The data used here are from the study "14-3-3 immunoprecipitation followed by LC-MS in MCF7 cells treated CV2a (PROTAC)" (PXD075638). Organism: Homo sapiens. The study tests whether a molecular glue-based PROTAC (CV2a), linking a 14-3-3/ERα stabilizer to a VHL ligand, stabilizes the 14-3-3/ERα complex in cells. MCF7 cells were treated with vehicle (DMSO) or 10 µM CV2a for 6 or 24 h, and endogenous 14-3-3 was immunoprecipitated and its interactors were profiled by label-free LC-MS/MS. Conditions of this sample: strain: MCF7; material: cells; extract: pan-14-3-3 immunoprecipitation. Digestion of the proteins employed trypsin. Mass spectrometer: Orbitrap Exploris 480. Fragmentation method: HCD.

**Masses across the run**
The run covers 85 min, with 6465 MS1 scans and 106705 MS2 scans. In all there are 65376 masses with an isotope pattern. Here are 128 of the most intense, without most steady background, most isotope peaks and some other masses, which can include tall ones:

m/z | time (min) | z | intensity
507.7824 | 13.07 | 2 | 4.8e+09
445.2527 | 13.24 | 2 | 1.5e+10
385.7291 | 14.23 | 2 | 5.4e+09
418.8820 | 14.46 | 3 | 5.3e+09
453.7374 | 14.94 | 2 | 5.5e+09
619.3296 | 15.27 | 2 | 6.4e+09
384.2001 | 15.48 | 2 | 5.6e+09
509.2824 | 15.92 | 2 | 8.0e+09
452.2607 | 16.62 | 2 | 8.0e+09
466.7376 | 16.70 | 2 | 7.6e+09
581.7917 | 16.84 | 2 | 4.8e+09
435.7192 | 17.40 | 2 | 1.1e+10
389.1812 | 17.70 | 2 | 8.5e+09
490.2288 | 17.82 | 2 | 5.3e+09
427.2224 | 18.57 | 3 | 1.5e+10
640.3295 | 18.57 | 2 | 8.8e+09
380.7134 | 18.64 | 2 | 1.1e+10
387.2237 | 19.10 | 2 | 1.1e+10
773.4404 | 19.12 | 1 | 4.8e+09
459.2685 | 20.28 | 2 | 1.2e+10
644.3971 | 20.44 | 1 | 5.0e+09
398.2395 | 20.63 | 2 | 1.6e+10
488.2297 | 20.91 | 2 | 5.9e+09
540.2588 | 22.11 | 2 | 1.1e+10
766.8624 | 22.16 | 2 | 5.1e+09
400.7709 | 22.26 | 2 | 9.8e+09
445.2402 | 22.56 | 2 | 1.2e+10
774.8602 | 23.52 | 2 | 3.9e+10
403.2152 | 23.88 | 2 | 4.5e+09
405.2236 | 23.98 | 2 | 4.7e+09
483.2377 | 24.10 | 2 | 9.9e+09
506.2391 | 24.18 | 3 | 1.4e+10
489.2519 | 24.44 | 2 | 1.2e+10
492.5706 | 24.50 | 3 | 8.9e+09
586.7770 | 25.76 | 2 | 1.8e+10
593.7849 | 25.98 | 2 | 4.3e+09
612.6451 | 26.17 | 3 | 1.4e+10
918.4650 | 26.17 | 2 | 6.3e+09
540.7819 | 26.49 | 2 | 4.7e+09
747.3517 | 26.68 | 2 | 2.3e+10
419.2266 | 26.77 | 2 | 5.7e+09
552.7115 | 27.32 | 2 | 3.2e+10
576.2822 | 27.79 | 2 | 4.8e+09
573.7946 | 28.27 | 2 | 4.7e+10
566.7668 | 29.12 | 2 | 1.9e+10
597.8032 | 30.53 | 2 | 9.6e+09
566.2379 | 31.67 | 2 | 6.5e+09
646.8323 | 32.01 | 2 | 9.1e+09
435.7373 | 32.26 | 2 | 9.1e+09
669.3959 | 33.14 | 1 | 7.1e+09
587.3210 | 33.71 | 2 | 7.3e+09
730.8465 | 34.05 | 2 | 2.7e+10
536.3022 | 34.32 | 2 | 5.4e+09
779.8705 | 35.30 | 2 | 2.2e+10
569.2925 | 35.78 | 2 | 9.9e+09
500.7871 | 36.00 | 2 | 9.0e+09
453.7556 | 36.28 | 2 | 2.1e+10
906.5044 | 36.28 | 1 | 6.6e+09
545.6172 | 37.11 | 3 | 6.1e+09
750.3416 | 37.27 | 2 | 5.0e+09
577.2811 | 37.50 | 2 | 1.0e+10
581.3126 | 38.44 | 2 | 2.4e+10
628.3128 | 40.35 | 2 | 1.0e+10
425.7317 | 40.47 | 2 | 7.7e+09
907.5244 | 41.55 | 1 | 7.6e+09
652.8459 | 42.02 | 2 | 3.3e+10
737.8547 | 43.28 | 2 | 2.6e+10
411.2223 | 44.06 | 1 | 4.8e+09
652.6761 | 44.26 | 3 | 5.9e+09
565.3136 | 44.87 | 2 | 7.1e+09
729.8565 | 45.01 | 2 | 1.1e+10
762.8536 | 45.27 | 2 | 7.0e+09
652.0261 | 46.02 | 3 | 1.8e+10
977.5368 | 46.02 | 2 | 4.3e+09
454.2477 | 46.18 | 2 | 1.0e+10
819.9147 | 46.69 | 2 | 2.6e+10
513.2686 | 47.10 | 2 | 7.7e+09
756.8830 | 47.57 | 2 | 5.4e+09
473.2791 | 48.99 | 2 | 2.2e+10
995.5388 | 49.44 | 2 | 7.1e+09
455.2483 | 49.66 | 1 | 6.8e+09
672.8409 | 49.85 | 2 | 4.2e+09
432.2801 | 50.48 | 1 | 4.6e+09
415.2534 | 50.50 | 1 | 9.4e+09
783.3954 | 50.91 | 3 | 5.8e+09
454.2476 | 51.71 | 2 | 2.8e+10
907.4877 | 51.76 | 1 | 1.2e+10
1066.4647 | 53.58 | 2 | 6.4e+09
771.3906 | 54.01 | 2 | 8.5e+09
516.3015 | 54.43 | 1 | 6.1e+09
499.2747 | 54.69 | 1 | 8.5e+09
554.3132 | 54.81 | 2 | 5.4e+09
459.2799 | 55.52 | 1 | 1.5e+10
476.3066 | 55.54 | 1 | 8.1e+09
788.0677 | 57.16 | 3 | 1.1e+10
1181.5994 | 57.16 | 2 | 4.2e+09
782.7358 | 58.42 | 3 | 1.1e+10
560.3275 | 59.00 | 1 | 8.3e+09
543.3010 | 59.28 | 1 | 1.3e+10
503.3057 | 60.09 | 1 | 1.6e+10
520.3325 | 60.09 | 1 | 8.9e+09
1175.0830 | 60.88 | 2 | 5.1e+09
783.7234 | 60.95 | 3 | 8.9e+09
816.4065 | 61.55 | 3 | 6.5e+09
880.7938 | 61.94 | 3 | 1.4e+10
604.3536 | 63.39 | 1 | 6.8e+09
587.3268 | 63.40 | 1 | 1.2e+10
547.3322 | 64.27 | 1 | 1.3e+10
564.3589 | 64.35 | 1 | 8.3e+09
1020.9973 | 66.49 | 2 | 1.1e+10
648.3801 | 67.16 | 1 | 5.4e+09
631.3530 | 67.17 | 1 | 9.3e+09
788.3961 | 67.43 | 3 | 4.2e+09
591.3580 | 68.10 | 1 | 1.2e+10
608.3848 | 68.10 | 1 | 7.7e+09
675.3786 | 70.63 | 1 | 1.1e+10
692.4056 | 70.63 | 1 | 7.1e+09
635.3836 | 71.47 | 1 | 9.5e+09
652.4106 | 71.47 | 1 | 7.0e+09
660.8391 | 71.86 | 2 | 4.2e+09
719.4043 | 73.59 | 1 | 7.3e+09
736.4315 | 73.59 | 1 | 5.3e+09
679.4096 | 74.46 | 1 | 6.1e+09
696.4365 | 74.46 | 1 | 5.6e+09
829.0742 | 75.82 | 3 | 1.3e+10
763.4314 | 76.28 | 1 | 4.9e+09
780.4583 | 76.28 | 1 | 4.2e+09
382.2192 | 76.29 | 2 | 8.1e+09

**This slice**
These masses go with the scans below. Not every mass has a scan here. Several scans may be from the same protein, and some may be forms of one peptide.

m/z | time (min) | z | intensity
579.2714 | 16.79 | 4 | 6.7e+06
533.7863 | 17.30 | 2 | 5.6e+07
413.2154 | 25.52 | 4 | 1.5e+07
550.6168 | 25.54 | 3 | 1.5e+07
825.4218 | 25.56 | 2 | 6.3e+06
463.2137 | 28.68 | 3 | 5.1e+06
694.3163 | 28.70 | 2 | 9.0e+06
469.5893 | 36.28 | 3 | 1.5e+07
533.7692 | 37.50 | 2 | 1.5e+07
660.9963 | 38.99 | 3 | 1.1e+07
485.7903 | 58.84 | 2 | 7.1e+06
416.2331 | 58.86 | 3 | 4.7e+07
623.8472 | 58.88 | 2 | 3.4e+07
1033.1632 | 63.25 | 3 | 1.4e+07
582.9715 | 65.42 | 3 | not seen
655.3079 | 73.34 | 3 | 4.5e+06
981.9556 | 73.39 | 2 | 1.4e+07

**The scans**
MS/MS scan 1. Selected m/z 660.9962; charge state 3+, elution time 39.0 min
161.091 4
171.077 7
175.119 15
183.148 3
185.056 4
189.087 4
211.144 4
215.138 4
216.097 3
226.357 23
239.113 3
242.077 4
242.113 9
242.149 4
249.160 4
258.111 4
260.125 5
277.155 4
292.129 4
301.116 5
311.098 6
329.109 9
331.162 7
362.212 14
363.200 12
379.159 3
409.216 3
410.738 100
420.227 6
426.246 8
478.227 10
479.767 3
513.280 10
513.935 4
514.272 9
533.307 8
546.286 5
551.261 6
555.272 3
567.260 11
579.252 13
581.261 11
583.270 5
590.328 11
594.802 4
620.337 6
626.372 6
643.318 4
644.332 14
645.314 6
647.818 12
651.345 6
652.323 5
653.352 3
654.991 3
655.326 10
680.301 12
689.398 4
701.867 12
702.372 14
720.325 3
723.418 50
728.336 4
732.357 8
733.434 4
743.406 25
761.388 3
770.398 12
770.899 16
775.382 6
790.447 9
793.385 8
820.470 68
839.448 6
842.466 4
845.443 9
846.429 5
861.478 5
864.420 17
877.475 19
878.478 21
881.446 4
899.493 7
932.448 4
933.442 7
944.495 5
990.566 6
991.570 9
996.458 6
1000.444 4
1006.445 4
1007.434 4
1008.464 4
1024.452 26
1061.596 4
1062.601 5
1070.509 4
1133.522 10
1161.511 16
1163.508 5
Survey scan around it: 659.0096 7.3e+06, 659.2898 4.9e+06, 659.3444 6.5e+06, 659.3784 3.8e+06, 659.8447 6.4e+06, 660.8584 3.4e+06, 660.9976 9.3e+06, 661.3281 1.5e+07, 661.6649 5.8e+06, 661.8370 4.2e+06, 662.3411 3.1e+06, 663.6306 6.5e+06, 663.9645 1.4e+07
Proposed sequence: SN[Ammonia-loss]GSLHTLAC[Carbamidomethyl]HPPLSPGPR
ID confidence: 70%
Source protein: NEDD4-binding protein 3 (N4BP3, O15049), if the peptide is right
Assignments: 175.119 is y1 +R; 426.246 is y4 +PGP; 513.280 is y5 +S; 723.418 is y7 +PL; 362.212 is y7++; 820.470 is y8 +P; 410.738 is y8++; 594.802 is y11++ +AC[Carbamidomethyl]H; 651.345 is y12++ +L; 701.867 is y13++ +T; 770.398 is y14++ +H; 185.056 is b2 +SN[Ammonia-loss]; 242.077 is b3 +G; 329.109 is b4 +S; 579.252 is b6 +LH; 680.301 is b7 +T; 793.385 is b8 +L; 864.420 is b9 +A; 1024.452 is b10 +C[Carbamidomethyl]; 1161.511 is b11 +H; 581.261 is b11++; 409.216 is y4-NH3; 761.388 is y14-H2O++; 311.098 is b4-H2O; 775.382 is b8-H2O; 1006.445 is b10-H2O; 1007.434 is b10-NH3; 301.116 is a4; 551.261 is a6; 996.458 is a10; 1133.522 is a11; 654.991 is p-H2O+++; 655.326 is p-NH3+++; 183.148 is internal PL-CO; 211.144 is internal PL; 215.138 is internal TL; 239.113 is internal HT; 242.113 is internal SPG; 702.372 is y13++ iso1; 770.899 is y14++ iso1

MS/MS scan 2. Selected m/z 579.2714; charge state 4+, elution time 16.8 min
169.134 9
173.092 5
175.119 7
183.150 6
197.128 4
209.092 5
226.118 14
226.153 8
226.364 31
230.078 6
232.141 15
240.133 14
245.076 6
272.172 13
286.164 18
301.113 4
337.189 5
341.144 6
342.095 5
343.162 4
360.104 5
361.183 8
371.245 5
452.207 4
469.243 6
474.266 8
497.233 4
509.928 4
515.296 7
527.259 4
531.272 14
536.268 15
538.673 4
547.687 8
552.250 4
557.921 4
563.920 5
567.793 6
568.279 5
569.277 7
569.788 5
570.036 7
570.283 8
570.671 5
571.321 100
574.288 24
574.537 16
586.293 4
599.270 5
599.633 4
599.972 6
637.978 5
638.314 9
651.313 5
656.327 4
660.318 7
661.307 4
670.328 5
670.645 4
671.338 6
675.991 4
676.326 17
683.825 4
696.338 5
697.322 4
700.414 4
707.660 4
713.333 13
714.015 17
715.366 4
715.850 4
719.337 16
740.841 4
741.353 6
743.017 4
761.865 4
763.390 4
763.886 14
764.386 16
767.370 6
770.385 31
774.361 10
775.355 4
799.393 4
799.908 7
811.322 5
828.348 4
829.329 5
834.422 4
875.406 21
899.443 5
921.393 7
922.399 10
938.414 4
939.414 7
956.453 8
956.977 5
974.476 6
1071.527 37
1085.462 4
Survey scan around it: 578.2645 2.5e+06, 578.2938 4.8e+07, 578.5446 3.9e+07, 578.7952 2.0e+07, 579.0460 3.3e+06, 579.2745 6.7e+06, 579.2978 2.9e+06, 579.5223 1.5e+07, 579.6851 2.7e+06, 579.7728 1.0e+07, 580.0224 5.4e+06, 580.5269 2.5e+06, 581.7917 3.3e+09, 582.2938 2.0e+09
Proposed sequence: SAEDDEKPDQKPVTNEC[Carbamidomethyl]VPR
ID confidence: 99%
Source protein: Isoform 4 of Synaptotagmin-like protein 2 (SYTL2, Q9HCH5-6) (or a close relative)
Assignments: 175.119 is y1 +R; 272.172 is y2 +P; 371.245 is y3 +V; 531.272 is y4 +C[Carbamidomethyl]; 660.318 is y5 +E; 774.361 is y6 +N; 875.406 is y7 +T; 974.476 is y8 +V; 1071.527 is y9 +P; 536.268 is y9++; 770.385 is y13++; 834.422 is y14++ +K; 599.633 is y15+++ +E; 637.978 is y16+++ +D; 676.326 is y17+++ +D; 719.337 is y18+++ +E; 743.017 is y19+++ +A; 527.259 is y9-H2O++; 761.865 is b14-H2O++; 341.144 is internal PDQ; 342.095 is internal EDD-H2O; 360.104 is internal EDD; 469.243 is internal KPDQ; 599.972 is y15+++ iso1; 638.314 is y16+++ iso1

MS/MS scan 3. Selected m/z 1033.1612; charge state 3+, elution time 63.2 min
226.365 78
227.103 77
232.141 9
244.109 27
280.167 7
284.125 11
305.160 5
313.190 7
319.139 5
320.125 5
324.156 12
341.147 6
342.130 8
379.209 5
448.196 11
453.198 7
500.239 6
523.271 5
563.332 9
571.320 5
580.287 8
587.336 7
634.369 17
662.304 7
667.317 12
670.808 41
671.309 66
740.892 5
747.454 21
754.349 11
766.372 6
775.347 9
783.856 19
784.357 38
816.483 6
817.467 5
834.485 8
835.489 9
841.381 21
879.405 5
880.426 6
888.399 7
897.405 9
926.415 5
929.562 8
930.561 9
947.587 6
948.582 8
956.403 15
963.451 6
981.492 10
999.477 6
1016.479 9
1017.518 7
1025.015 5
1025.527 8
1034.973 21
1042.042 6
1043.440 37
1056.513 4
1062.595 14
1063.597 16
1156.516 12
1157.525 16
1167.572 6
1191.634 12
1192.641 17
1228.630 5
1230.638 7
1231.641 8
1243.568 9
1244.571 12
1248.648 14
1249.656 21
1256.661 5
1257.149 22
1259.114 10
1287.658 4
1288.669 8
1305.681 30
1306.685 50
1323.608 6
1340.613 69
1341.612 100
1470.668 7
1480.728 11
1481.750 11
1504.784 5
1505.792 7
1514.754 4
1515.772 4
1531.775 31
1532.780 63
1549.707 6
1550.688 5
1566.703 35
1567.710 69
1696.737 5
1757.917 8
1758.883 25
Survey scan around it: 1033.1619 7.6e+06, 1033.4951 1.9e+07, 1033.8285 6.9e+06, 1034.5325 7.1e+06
Proposed sequence: AQLLHALSLDEGGPEPEPSLSDSSSGGSFGR
ID confidence: 99%
Source protein: NEDD4-binding protein 3 (N4BP3, O15049)
Assignments: 232.141 is y2 +GR; 379.209 is y3 +F; 580.287 is y6 +GGS; 667.317 is y7 +S; 754.349 is y8 +S; 841.381 is y9 +S; 956.403 is y10 +D; 1043.440 is y11 +S; 1156.516 is y12 +L; 1340.613 is y14 +PS; 670.808 is y14++; 1566.703 is y16 +PE; 783.856 is y16++; 313.190 is b3 +AQL; 563.332 is b5 +LH; 634.369 is b6 +A; 747.454 is b7 +L; 834.485 is b8 +S; 1062.595 is b10 +LD; 1191.634 is b11 +E; 1305.681 is b13 +GG; 1531.775 is b15 +PE; 775.347 is y16-NH3++; 888.399 is y18-NH3++; 929.562 is b9-H2O; 1231.641 is b12-NH3; 1514.754 is b15-NH3; 284.125 is internal GPE; 324.156 is internal PEP; 341.147 is internal EGGP; 453.198 is internal PEPE; 500.239 is internal PSLSD; 671.309 is y14++ iso1; 835.489 is b8 iso1; 930.561 is b9-H2O iso1; 1063.597 is b10 iso1; 1157.525 is y12 iso1; 1192.641 is b11 iso1; 1341.612 is y14 iso1

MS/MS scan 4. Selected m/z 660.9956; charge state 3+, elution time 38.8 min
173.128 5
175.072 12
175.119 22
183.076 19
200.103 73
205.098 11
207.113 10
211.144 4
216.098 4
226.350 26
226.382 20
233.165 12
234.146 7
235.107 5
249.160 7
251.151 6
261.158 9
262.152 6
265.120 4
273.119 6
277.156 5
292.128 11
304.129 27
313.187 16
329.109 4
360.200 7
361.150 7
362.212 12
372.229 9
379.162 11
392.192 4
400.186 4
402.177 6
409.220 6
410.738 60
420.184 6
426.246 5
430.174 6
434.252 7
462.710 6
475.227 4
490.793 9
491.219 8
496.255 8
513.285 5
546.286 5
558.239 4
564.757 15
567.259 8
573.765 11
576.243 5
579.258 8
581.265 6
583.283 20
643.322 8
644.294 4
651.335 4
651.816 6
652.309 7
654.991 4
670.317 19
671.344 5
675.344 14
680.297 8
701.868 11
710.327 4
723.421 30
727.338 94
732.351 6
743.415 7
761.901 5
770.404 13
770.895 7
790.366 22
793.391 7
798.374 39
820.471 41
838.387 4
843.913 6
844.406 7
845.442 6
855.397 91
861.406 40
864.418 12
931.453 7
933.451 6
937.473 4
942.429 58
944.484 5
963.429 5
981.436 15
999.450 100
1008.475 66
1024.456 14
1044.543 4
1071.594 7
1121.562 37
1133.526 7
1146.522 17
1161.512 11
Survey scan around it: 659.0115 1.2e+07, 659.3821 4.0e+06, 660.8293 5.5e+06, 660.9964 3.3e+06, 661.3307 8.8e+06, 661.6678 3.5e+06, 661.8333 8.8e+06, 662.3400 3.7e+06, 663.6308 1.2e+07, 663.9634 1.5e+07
Proposed sequence: SN[Ammonia-loss]GSLHTLAC[Carbamidomethyl]HPPLSPGPR
ID confidence: 70%
Source protein: NEDD4-binding protein 3 (N4BP3, O15049), if the peptide is right
Assignments: 175.119 is y1 +R; 426.246 is y4 +PGP; 513.285 is y5 +S; 723.421 is y7 +PL; 362.212 is y7++; 820.471 is y8 +P; 410.738 is y8++; 651.335 is y12++; 701.868 is y13++ +T; 770.404 is y14++ +H; 329.109 is b4; 579.258 is b6 +LH; 680.297 is b7 +T; 793.391 is b8 +L; 864.418 is b9 +A; 1024.456 is b10 +C[Carbamidomethyl]; 1161.512 is b11 +H; 581.265 is b11++; 855.397 is b17++; 409.220 is y4-NH3; 496.255 is y5-NH3; 652.309 is a7; 654.991 is p-H2O+++

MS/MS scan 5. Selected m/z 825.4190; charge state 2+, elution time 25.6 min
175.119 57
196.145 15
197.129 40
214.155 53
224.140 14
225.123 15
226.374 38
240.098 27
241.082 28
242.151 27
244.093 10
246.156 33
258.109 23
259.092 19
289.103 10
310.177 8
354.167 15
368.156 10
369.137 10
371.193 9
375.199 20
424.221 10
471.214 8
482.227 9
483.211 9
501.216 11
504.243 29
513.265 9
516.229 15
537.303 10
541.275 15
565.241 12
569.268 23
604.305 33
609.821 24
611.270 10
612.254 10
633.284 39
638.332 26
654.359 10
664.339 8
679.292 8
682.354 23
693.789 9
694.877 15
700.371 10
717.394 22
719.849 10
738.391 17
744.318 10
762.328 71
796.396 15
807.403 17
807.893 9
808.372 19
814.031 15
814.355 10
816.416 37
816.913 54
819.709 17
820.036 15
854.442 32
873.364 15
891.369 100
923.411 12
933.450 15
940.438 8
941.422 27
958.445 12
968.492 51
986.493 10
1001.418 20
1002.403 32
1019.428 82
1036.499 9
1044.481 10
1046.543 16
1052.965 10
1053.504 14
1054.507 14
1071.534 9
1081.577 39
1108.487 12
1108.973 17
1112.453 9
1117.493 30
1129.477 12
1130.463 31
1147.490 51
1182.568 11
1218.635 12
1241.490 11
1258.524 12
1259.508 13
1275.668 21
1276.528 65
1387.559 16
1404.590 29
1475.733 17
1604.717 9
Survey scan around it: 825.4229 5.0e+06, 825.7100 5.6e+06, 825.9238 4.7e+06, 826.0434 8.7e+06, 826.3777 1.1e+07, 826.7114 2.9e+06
Proposed sequence: SSSLGHLNHLGGSLDR
ID confidence: 99%
Source protein: NEDD4-binding protein 3 (N4BP3, O15049)
Assignments: 175.119 is y1 +R; 604.305 is y6; 717.394 is y7 +L; 854.442 is y8 +H; 968.492 is y9 +N; 1081.577 is y10 +L; 1218.635 is y11 +H; 609.821 is y11++; 1275.668 is y12 +G; 638.332 is y12++; 694.877 is y13++ +L; 738.391 is y14++ +S; 569.268 is b6; 682.354 is b7 +L; 796.396 is b8 +N; 933.450 is b9 +H; 1046.543 is b10 +L; 1475.733 is b15; 244.093 is b3-H2O; 664.339 is b7-H2O; 541.275 is a6; 654.359 is a7; 816.416 is p-H2O++; 816.913 is p-NH3++

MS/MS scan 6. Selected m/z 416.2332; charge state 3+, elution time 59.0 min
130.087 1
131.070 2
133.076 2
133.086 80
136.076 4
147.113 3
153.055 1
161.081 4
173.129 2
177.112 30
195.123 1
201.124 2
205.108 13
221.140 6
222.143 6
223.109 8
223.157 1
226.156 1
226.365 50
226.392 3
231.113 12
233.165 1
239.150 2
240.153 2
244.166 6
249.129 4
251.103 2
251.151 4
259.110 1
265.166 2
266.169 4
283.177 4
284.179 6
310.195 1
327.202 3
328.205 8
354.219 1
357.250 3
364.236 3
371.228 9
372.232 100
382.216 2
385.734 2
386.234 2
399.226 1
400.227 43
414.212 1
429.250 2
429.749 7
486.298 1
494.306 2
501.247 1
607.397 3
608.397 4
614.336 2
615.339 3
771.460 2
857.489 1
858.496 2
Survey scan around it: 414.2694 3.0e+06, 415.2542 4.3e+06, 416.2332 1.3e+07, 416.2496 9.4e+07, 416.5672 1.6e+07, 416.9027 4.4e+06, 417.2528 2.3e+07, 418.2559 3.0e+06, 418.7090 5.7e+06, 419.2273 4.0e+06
Proposed sequence: EFLSYLHLPK
ID confidence: 90%
Source protein: NEDD4-binding protein 3 (N4BP3, O15049)
Assignments: 147.113 is y1 +K; 244.166 is y2 +P; 357.250 is y3 +L; 494.306 is y4 +H; 607.397 is y5 +L; 385.734 is y6++ +Y; 857.489 is y7 +S; 429.250 is y7++; 130.087 is y1-NH3; 226.156 is y2-H2O; 259.110 is b2-H2O; 136.076 is immonium Y

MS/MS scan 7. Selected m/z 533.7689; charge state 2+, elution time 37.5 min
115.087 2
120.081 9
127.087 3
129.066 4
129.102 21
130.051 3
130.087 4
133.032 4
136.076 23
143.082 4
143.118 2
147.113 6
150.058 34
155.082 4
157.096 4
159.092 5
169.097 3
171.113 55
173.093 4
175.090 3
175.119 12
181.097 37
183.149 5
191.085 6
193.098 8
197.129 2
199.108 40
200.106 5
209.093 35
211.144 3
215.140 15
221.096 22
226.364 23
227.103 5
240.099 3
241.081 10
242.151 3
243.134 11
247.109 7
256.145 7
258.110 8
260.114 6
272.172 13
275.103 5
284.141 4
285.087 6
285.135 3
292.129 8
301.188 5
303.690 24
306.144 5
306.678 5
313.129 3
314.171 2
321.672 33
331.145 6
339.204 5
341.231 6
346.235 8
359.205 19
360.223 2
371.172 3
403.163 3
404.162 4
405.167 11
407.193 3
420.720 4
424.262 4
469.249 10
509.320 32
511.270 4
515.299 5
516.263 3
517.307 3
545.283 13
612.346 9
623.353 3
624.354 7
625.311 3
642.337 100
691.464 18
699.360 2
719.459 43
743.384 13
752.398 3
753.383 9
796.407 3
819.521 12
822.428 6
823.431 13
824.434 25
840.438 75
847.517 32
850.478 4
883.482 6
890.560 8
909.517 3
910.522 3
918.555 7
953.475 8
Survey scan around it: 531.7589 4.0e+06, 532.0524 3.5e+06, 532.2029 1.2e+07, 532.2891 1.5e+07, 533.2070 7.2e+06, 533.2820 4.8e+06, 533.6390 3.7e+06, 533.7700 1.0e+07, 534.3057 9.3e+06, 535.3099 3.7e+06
Proposed sequence: EPPTPWSPR
ID confidence: 99%
Source protein: NEDD4-binding protein 3 (N4BP3, O15049)
Assignments: 175.119 is y1 +R; 272.172 is y2 +P; 359.205 is y3 +S; 545.283 is y4 +W; 642.337 is y5 +P; 321.672 is y5++; 743.384 is y6 +T; 840.438 is y7 +P; 420.720 is y7++; 469.249 is y8++ +P; 227.103 is b2 +EP; 625.311 is y5-NH3; 822.428 is y7-H2O; 209.093 is b2-H2O; 306.144 is b3-H2O; 407.193 is b4-H2O; 199.108 is a2; 371.172 is internal PWS; 159.092 is immonium W
Likely co-fragmented peptide: LEAEIATYR/2 at m/z 533.28, with 243.134 is b2; 314.171 is b3; 623.353 is y5; 752.398 is y6; 823.431 is y7

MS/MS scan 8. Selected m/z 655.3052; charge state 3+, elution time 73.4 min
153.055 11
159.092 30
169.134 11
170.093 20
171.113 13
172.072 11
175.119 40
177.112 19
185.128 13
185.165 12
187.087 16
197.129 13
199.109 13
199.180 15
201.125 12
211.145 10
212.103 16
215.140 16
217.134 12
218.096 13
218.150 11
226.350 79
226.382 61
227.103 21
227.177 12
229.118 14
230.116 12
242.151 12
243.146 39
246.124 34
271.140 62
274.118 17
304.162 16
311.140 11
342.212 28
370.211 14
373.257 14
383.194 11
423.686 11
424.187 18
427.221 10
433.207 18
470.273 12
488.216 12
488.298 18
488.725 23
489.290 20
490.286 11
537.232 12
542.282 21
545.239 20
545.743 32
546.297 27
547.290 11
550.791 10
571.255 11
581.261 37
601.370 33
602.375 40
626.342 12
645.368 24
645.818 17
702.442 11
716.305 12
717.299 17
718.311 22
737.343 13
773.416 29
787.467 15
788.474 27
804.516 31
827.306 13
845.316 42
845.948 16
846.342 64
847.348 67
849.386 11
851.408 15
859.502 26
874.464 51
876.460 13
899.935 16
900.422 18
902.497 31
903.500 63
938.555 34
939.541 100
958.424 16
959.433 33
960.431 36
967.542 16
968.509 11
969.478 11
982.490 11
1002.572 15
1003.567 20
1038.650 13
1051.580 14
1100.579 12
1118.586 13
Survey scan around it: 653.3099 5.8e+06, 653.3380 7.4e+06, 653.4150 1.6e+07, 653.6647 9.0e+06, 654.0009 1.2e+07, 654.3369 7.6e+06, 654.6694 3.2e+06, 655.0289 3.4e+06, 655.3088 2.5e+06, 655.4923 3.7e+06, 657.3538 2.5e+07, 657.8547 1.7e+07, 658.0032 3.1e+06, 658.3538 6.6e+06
Proposed sequence: GLGDEDGSNPFTQVLEER at M+1
ID confidence: 85%
Source protein: NEDD4-binding protein 3 (N4BP3, O15049)
Assignments: 175.119 is y1 +R; 304.162 is y2 +E; 433.207 is y3 +E; 546.297 is y4 +L; 645.368 is y5 +V; 773.416 is y6 +Q; 874.464 is y7 +T; 1118.586 is y9 +PF; 171.113 is b2 +GL; 845.316 is b9; 1100.579 is y9-H2O; 550.791 is y9-H2O++; 737.343 is y13-H2O++; 827.306 is b9-H2O

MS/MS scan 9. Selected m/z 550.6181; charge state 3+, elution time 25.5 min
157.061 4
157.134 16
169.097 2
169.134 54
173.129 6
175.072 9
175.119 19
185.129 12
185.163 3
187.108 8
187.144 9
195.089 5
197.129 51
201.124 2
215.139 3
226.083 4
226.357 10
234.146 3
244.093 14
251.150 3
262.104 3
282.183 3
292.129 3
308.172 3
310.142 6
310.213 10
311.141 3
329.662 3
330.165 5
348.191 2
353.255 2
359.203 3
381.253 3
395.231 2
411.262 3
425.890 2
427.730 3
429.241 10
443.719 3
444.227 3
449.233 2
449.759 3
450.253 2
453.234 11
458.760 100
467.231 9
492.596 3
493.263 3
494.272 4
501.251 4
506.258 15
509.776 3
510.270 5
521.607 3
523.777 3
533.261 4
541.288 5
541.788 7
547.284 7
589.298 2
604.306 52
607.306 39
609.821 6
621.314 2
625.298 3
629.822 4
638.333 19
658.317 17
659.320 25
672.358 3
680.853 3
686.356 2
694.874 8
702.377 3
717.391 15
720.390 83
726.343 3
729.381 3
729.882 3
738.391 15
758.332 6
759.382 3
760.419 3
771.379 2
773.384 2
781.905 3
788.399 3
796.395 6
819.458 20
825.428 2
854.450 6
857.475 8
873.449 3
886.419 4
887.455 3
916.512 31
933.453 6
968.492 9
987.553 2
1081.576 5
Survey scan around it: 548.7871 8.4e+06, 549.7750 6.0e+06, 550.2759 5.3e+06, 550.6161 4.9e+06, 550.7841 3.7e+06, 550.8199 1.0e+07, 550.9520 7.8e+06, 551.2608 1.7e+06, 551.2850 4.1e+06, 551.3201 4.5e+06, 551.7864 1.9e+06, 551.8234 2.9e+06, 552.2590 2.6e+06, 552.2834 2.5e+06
Same neutral mass as scan 5, at another charge and at about the same time. Recurring here: scan 5's y7, y8, y9, y10, y11++, y12++, y13++ and y14++.
Proposed sequence: SSSLGHLNHLGGSLDR
ID confidence: 99%
Source protein: NEDD4-binding protein 3 (N4BP3, O15049)
Assignments: 175.119 is y1 +R; 547.284 is y5; 604.306 is y6 +G; 717.391 is y7 +L; 854.450 is y8 +H; 427.730 is y8++; 968.492 is y9 +N; 1081.576 is y10 +L; 541.288 is y10++; 609.821 is y11++ +H; 638.333 is y12++ +G; 694.874 is y13++ +L; 738.391 is y14++ +S; 492.596 is y14+++; 781.905 is y15++ +S; 521.607 is y15+++; 175.072 is b2 +SS; 262.104 is b3 +S; 796.395 is b8; 933.453 is b9 +H; 467.231 is b9++; 523.777 is b10++ +L; 680.853 is b14++; 629.822 is y12-NH3++; 686.356 is y13-NH3++; 729.381 is y14-H2O++; 729.882 is y14-NH3++; 157.061 is b2-H2O; 244.093 is b3-H2O; 825.428 is p++; 308.172 is internal LGH

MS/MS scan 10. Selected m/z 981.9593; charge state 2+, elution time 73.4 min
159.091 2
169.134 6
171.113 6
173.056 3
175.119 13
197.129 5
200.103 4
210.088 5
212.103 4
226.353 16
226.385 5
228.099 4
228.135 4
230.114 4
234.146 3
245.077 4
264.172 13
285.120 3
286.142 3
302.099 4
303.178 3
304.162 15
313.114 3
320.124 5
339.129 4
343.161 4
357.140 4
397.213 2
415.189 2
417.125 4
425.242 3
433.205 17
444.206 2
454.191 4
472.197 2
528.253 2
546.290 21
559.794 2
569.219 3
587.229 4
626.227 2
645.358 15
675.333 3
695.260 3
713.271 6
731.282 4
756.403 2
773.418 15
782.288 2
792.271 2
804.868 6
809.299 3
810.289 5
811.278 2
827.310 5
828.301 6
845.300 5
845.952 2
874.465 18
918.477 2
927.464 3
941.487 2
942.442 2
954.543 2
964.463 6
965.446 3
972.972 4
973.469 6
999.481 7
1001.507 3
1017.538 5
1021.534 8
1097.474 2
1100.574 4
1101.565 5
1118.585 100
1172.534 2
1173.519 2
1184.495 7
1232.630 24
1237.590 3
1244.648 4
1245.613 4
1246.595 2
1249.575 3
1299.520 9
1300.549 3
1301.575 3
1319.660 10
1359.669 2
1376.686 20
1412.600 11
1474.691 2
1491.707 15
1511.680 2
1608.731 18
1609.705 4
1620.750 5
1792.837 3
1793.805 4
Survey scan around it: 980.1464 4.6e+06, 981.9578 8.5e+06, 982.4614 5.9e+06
Proposed sequence: GLGDEDGSNPFTQVLEER
ID confidence: 99%
Source protein: NEDD4-binding protein 3 (N4BP3, O15049)
Assignments: 175.119 is y1 +R; 304.162 is y2 +E; 433.205 is y3 +E; 546.290 is y4 +L; 645.358 is y5 +V; 773.418 is y6 +Q; 874.465 is y7 +T; 1021.534 is y8 +F; 1118.585 is y9 +P; 559.794 is y9++; 1232.630 is y10 +N; 1319.660 is y11 +S; 1376.686 is y12 +G; 1491.707 is y13 +D; 1620.750 is y14 +E; 171.113 is b2 +GL; 228.135 is b3 +G; 343.161 is b4 +D; 587.229 is b6 +ED; 731.282 is b8 +GS; 1100.574 is y9-H2O; 1101.565 is y9-NH3; 1474.691 is y13-NH3; 454.191 is b5-H2O; 569.219 is b6-H2O; 713.271 is b8-H2O; 828.301 is b9-NH3; 1300.549 is b13-H2O; 173.056 is internal GD; 212.103 is internal NP; 230.114 is internal TQ; 245.077 is internal DE; 286.142 is internal LGD; 302.099 is internal GDE; 417.125 is internal GDED

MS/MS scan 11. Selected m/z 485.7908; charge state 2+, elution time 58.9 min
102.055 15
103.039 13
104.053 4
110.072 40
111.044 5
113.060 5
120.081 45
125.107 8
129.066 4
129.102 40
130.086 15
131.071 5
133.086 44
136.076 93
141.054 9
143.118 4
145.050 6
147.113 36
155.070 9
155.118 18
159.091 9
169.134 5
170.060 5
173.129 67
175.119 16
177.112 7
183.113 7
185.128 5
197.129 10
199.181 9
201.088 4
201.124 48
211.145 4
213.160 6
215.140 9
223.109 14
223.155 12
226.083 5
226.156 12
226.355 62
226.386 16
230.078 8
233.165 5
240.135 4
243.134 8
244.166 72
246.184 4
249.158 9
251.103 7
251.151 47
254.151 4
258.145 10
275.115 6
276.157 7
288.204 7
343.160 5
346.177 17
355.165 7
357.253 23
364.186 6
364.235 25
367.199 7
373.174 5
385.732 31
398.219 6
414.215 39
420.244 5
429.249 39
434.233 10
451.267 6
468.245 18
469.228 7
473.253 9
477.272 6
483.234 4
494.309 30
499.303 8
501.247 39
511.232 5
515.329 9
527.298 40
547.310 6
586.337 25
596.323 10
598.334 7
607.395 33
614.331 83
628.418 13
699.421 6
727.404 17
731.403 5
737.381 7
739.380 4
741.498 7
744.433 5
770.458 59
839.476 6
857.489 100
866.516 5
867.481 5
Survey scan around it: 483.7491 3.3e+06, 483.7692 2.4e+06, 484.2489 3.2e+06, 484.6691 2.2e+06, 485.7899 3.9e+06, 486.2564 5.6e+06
Compared with scan 6, this peptide measures about 276.11 Da lighter. The two peak together, so the shorter may have broken off the longer in the ion source. Shared peaks include that scan's y1, y2, y3, y4, y5, y6++, y7 and y7++.
Proposed sequence: LSYLHLPK
ID confidence: 99%
Source protein: NEDD4-binding protein 3 (N4BP3, O15049)
Assignments: 147.113 is y1 +K; 244.166 is y2 +P; 357.253 is y3 +L; 494.309 is y4 +H; 607.395 is y5 +L; 770.458 is y6 +Y; 385.732 is y6++; 857.489 is y7 +S; 429.249 is y7++; 201.124 is b2 +LS; 364.186 is b3 +Y; 477.272 is b4 +L; 614.331 is b5 +H; 129.102 is y1-H2O; 130.086 is y1-NH3; 226.156 is y2-H2O; 839.476 is y7-H2O; 420.244 is y7-H2O++; 183.113 is b2-H2O; 346.177 is b3-H2O; 596.323 is b5-H2O; 173.129 is a2; 586.337 is a5; 211.145 is internal LP; 223.109 is internal SY-CO; 223.155 is internal LH-CO; 251.103 is internal SY; 251.151 is internal LH; 364.235 is internal LHL; 414.215 is internal YLH; 501.247 is internal SYLH; 527.298 is internal YLHL; 110.072 is immonium H; 136.076 is immonium Y

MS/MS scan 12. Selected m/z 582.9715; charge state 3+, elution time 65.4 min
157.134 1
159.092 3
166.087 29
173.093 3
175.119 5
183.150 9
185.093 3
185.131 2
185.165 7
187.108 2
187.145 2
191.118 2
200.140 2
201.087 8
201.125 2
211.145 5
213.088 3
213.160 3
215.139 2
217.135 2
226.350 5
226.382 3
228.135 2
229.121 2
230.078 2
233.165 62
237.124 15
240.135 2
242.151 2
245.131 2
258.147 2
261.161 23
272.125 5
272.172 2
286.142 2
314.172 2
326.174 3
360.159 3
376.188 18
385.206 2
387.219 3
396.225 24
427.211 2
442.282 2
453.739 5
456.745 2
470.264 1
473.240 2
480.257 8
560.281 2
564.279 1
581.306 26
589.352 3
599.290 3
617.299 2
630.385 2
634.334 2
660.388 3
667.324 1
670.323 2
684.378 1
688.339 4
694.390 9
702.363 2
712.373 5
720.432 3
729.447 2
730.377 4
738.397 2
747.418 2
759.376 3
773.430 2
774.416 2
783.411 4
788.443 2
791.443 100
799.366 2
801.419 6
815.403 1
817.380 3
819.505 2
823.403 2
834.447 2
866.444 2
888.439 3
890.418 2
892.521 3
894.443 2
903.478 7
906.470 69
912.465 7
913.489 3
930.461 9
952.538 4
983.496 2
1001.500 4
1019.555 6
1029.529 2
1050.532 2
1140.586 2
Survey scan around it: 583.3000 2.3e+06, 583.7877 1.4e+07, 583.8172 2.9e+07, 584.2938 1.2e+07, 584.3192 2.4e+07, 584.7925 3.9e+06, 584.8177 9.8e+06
Proposed sequence: NLQLQLFMAQQEQR
ID confidence: 90%
Source protein: NEDD4-binding protein 3 (N4BP3, O15049)
Assignments: 175.119 is y1 +R; 560.281 is y4 +QEQ; 688.339 is y5 +Q; 759.376 is y6 +A; 890.418 is y7 +M; 228.135 is b2 +NL; 670.323 is y5-H2O; 200.140 is a2
Likely co-fragmented peptide: FLDPITGTFR/2 at m/z 583.81, with 261.161 is b2; 376.188 is b3; 473.240 is b4; 480.257 is y4; 581.306 is y5; 694.390 is y6; 791.443 is y7; 906.470 is y8; 1019.555 is y9

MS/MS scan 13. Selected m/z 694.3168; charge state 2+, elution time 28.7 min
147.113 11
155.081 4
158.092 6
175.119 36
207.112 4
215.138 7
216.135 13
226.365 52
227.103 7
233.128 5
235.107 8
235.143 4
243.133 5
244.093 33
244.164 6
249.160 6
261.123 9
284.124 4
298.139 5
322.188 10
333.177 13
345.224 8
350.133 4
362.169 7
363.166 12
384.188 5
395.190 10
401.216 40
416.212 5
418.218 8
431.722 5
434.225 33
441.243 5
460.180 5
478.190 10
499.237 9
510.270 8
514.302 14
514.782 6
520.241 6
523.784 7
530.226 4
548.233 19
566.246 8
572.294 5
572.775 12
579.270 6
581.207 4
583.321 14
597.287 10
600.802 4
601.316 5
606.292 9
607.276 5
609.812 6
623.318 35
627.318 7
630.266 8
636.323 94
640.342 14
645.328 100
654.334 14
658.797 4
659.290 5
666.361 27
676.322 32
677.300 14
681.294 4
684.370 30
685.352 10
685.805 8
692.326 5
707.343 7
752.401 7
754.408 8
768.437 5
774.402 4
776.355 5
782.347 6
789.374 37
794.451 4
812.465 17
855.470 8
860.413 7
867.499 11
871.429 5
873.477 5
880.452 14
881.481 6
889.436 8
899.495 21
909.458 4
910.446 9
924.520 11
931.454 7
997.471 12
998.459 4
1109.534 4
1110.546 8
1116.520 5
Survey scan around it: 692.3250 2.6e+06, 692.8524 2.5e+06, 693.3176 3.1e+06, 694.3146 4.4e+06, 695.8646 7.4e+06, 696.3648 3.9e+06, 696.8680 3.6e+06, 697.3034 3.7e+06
Proposed sequence: AGDFSKTS[Phospho]LPER
ID confidence: 98%
Source protein: NEDD4-binding protein 3 (N4BP3, O15049)
Assignments: 175.119 is y1 +R; 401.216 is y3 +PE; 514.302 is y4 +L; 681.294 is y5 +S[Phospho]; 782.347 is y6 +T; 910.446 is y7 +K; 997.471 is y8 +S; 499.237 is y8++; 572.775 is y9++ +F; 658.797 is y11++ +GD; 244.093 is b3 +AGD; 478.190 is b5 +FS; 606.292 is b6 +K; 707.343 is b7 +T; 158.092 is y1-NH3; 384.188 is y3-NH3; 583.321 is y5-H3PO4; 684.370 is y6-H3PO4; 812.465 is y7-H3PO4; 899.495 is y8-H3PO4; 523.784 is y9-H3PO4++; 609.812 is y11-H3PO4++; 460.180 is b5-H2O; 776.355 is b8-H3PO4; 889.436 is b9-H3PO4; 645.328 is p-H3PO4++; 685.805 is p-NH3++; 350.133 is internal DFS

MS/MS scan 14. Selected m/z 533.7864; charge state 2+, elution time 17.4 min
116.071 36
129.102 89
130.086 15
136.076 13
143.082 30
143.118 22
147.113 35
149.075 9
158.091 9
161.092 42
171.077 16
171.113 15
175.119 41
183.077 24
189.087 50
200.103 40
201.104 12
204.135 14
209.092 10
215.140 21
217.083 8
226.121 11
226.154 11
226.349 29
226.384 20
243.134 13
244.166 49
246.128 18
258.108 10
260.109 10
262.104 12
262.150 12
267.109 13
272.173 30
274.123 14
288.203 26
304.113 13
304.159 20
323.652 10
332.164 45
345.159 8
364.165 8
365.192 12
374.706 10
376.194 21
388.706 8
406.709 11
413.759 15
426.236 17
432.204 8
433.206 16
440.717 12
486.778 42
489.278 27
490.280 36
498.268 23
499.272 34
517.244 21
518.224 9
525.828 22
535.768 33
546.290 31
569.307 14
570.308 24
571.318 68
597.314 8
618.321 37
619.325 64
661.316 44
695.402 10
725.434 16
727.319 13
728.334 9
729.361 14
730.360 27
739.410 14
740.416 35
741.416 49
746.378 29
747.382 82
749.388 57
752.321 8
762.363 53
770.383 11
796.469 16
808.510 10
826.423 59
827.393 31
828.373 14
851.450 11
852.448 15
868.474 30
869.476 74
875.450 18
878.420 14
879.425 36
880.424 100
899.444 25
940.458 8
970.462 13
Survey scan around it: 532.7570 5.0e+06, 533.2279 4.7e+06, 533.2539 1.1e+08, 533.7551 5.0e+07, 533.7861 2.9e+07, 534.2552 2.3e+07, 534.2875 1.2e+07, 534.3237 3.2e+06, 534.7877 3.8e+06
Proposed sequence: AQQGLAPEPR
ID confidence: 90%
Source protein: NEDD4-binding protein 3 (N4BP3, O15049)
Assignments: 175.119 is y1 +R; 272.173 is y2 +P; 739.410 is y7; 200.103 is b2 +AQ; 498.268 is b5 +QGL; 569.307 is b6 +A; 158.091 is y1-NH3; 183.077 is b2-NH3; 201.104 is b2 iso1
Likely co-fragmented peptide: STMQELNSR/2 at m/z 533.25, with 189.087 is b2; 262.150 is y2; 376.194 is y3; 489.278 is y4; 618.321 is y5; 746.378 is y6

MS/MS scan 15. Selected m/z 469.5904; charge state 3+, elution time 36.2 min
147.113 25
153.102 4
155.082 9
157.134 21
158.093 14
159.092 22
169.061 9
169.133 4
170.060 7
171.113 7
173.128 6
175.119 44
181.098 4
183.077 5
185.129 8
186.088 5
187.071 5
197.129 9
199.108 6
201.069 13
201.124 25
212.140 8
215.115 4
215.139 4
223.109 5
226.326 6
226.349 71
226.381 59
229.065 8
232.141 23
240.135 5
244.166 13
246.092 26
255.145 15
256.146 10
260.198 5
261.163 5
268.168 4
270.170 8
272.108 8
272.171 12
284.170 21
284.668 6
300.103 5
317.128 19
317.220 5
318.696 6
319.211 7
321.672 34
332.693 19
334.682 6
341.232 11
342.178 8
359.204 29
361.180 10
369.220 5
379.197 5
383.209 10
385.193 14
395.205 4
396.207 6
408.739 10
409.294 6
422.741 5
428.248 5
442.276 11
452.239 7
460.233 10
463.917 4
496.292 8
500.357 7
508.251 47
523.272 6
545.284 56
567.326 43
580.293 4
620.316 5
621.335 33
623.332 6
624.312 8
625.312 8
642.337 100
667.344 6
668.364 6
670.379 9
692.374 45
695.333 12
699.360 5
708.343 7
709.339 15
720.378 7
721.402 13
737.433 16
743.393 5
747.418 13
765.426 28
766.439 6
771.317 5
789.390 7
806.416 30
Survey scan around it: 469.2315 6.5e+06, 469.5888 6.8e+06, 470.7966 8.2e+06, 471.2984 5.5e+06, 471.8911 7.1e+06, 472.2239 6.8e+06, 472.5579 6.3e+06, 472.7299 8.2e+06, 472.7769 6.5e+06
Compared with scan 7, this peptide measures about 340.23 Da heavier. Recurring here: scan 7's y1, y2, y3, y4, y5 and y5++. Moved by the same mass: that scan's b2 to 567.326 (b5 here).
Proposed sequence: ALREPPTPWSPR
ID confidence: 99%
Source protein: NEDD4-binding protein 3 (N4BP3, O15049)
Assignments: 175.119 is y1 +R; 272.171 is y2 +P; 359.204 is y3 +S; 545.284 is y4 +W; 642.337 is y5 +P; 321.672 is y5++; 668.364 is y11++; 185.129 is b2 +AL; 341.232 is b3 +R; 567.326 is b5 +EP; 332.693 is b6++ +P; 765.426 is b7 +T; 158.093 is y1-NH3; 255.145 is y2-NH3; 342.178 is y3-NH3; 625.312 is y5-NH3; 747.418 is b7-H2O; 422.741 is b8-H2O++; 157.134 is a2; 737.433 is a7; 463.917 is p-NH3+++; 496.292 is internal LREP; 159.092 is immonium W

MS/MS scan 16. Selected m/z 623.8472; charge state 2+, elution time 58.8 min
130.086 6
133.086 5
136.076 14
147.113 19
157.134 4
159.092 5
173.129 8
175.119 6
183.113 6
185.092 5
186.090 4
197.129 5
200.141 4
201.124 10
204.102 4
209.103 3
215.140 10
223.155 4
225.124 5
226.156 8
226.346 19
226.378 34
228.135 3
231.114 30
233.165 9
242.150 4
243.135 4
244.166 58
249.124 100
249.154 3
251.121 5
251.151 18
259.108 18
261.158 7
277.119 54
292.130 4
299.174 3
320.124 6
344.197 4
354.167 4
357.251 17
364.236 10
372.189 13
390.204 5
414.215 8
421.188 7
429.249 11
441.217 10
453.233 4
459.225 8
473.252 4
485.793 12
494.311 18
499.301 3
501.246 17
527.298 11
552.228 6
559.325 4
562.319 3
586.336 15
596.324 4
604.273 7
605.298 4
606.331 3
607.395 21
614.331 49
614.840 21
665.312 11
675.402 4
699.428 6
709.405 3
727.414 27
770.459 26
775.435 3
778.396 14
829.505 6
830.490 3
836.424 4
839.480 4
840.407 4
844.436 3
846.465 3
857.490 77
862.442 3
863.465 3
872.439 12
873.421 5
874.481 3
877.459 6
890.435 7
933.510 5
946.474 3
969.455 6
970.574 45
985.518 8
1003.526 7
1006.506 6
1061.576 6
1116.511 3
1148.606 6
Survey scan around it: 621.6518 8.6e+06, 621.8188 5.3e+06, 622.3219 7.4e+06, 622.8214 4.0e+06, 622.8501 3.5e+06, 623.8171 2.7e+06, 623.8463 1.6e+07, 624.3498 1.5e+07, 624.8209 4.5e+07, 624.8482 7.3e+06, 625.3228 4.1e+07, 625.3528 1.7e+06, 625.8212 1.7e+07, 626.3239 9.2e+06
The same neutral mass as scan 6, in a different charge state and at about the same time. The peaks in common include scan 6's y1, y2, y3, y4, y5, y7 and y7++.
Proposed sequence: EFLSYLHLPK
ID confidence: 99%
Source protein: NEDD4-binding protein 3 (N4BP3, O15049)
Assignments: 147.113 is y1 +K; 244.166 is y2 +P; 357.251 is y3 +L; 494.311 is y4 +H; 607.395 is y5 +L; 770.459 is y6 +Y; 857.490 is y7 +S; 429.249 is y7++; 970.574 is y8 +L; 485.793 is y8++; 559.325 is y9++ +F; 277.119 is b2 +EF; 390.204 is b3 +L; 890.435 is b7; 1003.526 is b8 +L; 130.086 is y1-NH3; 226.156 is y2-H2O; 839.480 is y7-H2O; 259.108 is b2-H2O; 372.189 is b3-H2O; 459.225 is b4-H2O; 872.439 is b7-H2O; 985.518 is b8-H2O; 249.124 is a2; 862.442 is a7; 614.840 is p-H2O++; 173.129 is internal LS-CO; 183.113 is internal LS-H2O; 201.124 is internal LS; 223.155 is internal LH-CO; 251.151 is internal LH; 364.236 is internal LHL; 414.215 is internal YLH; 501.246 is internal SYLH; 527.298 is internal YLHL; 136.076 is immonium Y
Likely co-fragmented peptide: ELEVLLMC[Carbamidomethyl]NK/2 at m/z 624.82, with 243.135 is b2; 261.158 is y2; 421.188 is y3; 552.228 is y4; 665.312 is y5; 778.396 is y6; 1006.506 is y8

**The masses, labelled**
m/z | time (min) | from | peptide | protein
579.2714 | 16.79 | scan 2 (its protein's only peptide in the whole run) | SAEDDEKPDQKPVTNEC[Carbamidomethyl]VPR | SYTL2 (or a close relative) (rests on one peptide)
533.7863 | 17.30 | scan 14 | AQQGLAPEPR | N4BP3
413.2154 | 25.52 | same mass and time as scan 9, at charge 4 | SSSLGHLNHLGGSLDR | N4BP3
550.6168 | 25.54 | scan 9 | SSSLGHLNHLGGSLDR | N4BP3
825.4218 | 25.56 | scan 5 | SSSLGHLNHLGGSLDR | N4BP3
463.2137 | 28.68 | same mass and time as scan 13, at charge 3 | AGDFSKTS[Phospho]LPER | N4BP3
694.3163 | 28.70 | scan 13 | AGDFSKTS[Phospho]LPER | N4BP3
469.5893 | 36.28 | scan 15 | ALREPPTPWSPR | N4BP3
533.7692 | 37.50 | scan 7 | EPPTPWSPR | N4BP3
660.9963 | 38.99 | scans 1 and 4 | SN[Ammonia-loss]GSLHTLAC[Carbamidomethyl]HPPLSPGPR (uncertain) | N4BP3, if the peptide is right
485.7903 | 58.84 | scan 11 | LSYLHLPK | N4BP3
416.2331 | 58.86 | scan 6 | EFLSYLHLPK | N4BP3
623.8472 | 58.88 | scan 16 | EFLSYLHLPK | N4BP3
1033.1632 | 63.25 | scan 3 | AQLLHALSLDEGGPEPEPSLSDSSSGGSFGR | N4BP3
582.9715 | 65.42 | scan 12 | NLQLQLFMAQQEQR | N4BP3
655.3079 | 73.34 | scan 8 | GLGDEDGSNPFTQVLEER at M+1 | N4BP3
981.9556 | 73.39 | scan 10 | GLGDEDGSNPFTQVLEER | N4BP3

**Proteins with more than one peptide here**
- Scans 3, 5, 6, 7, 8, 9, 10, 11, 12, 13, 14, 15 and 16: 10 peptides of NEDD4-binding protein 3 (N4BP3, O15049). These scans cover residues 54-63, 94-105, 169-199, 209-224, 272-289, 318-331, 339-348 and 527-538 of its 544 residues. Scans 1 and 4 may belong here too.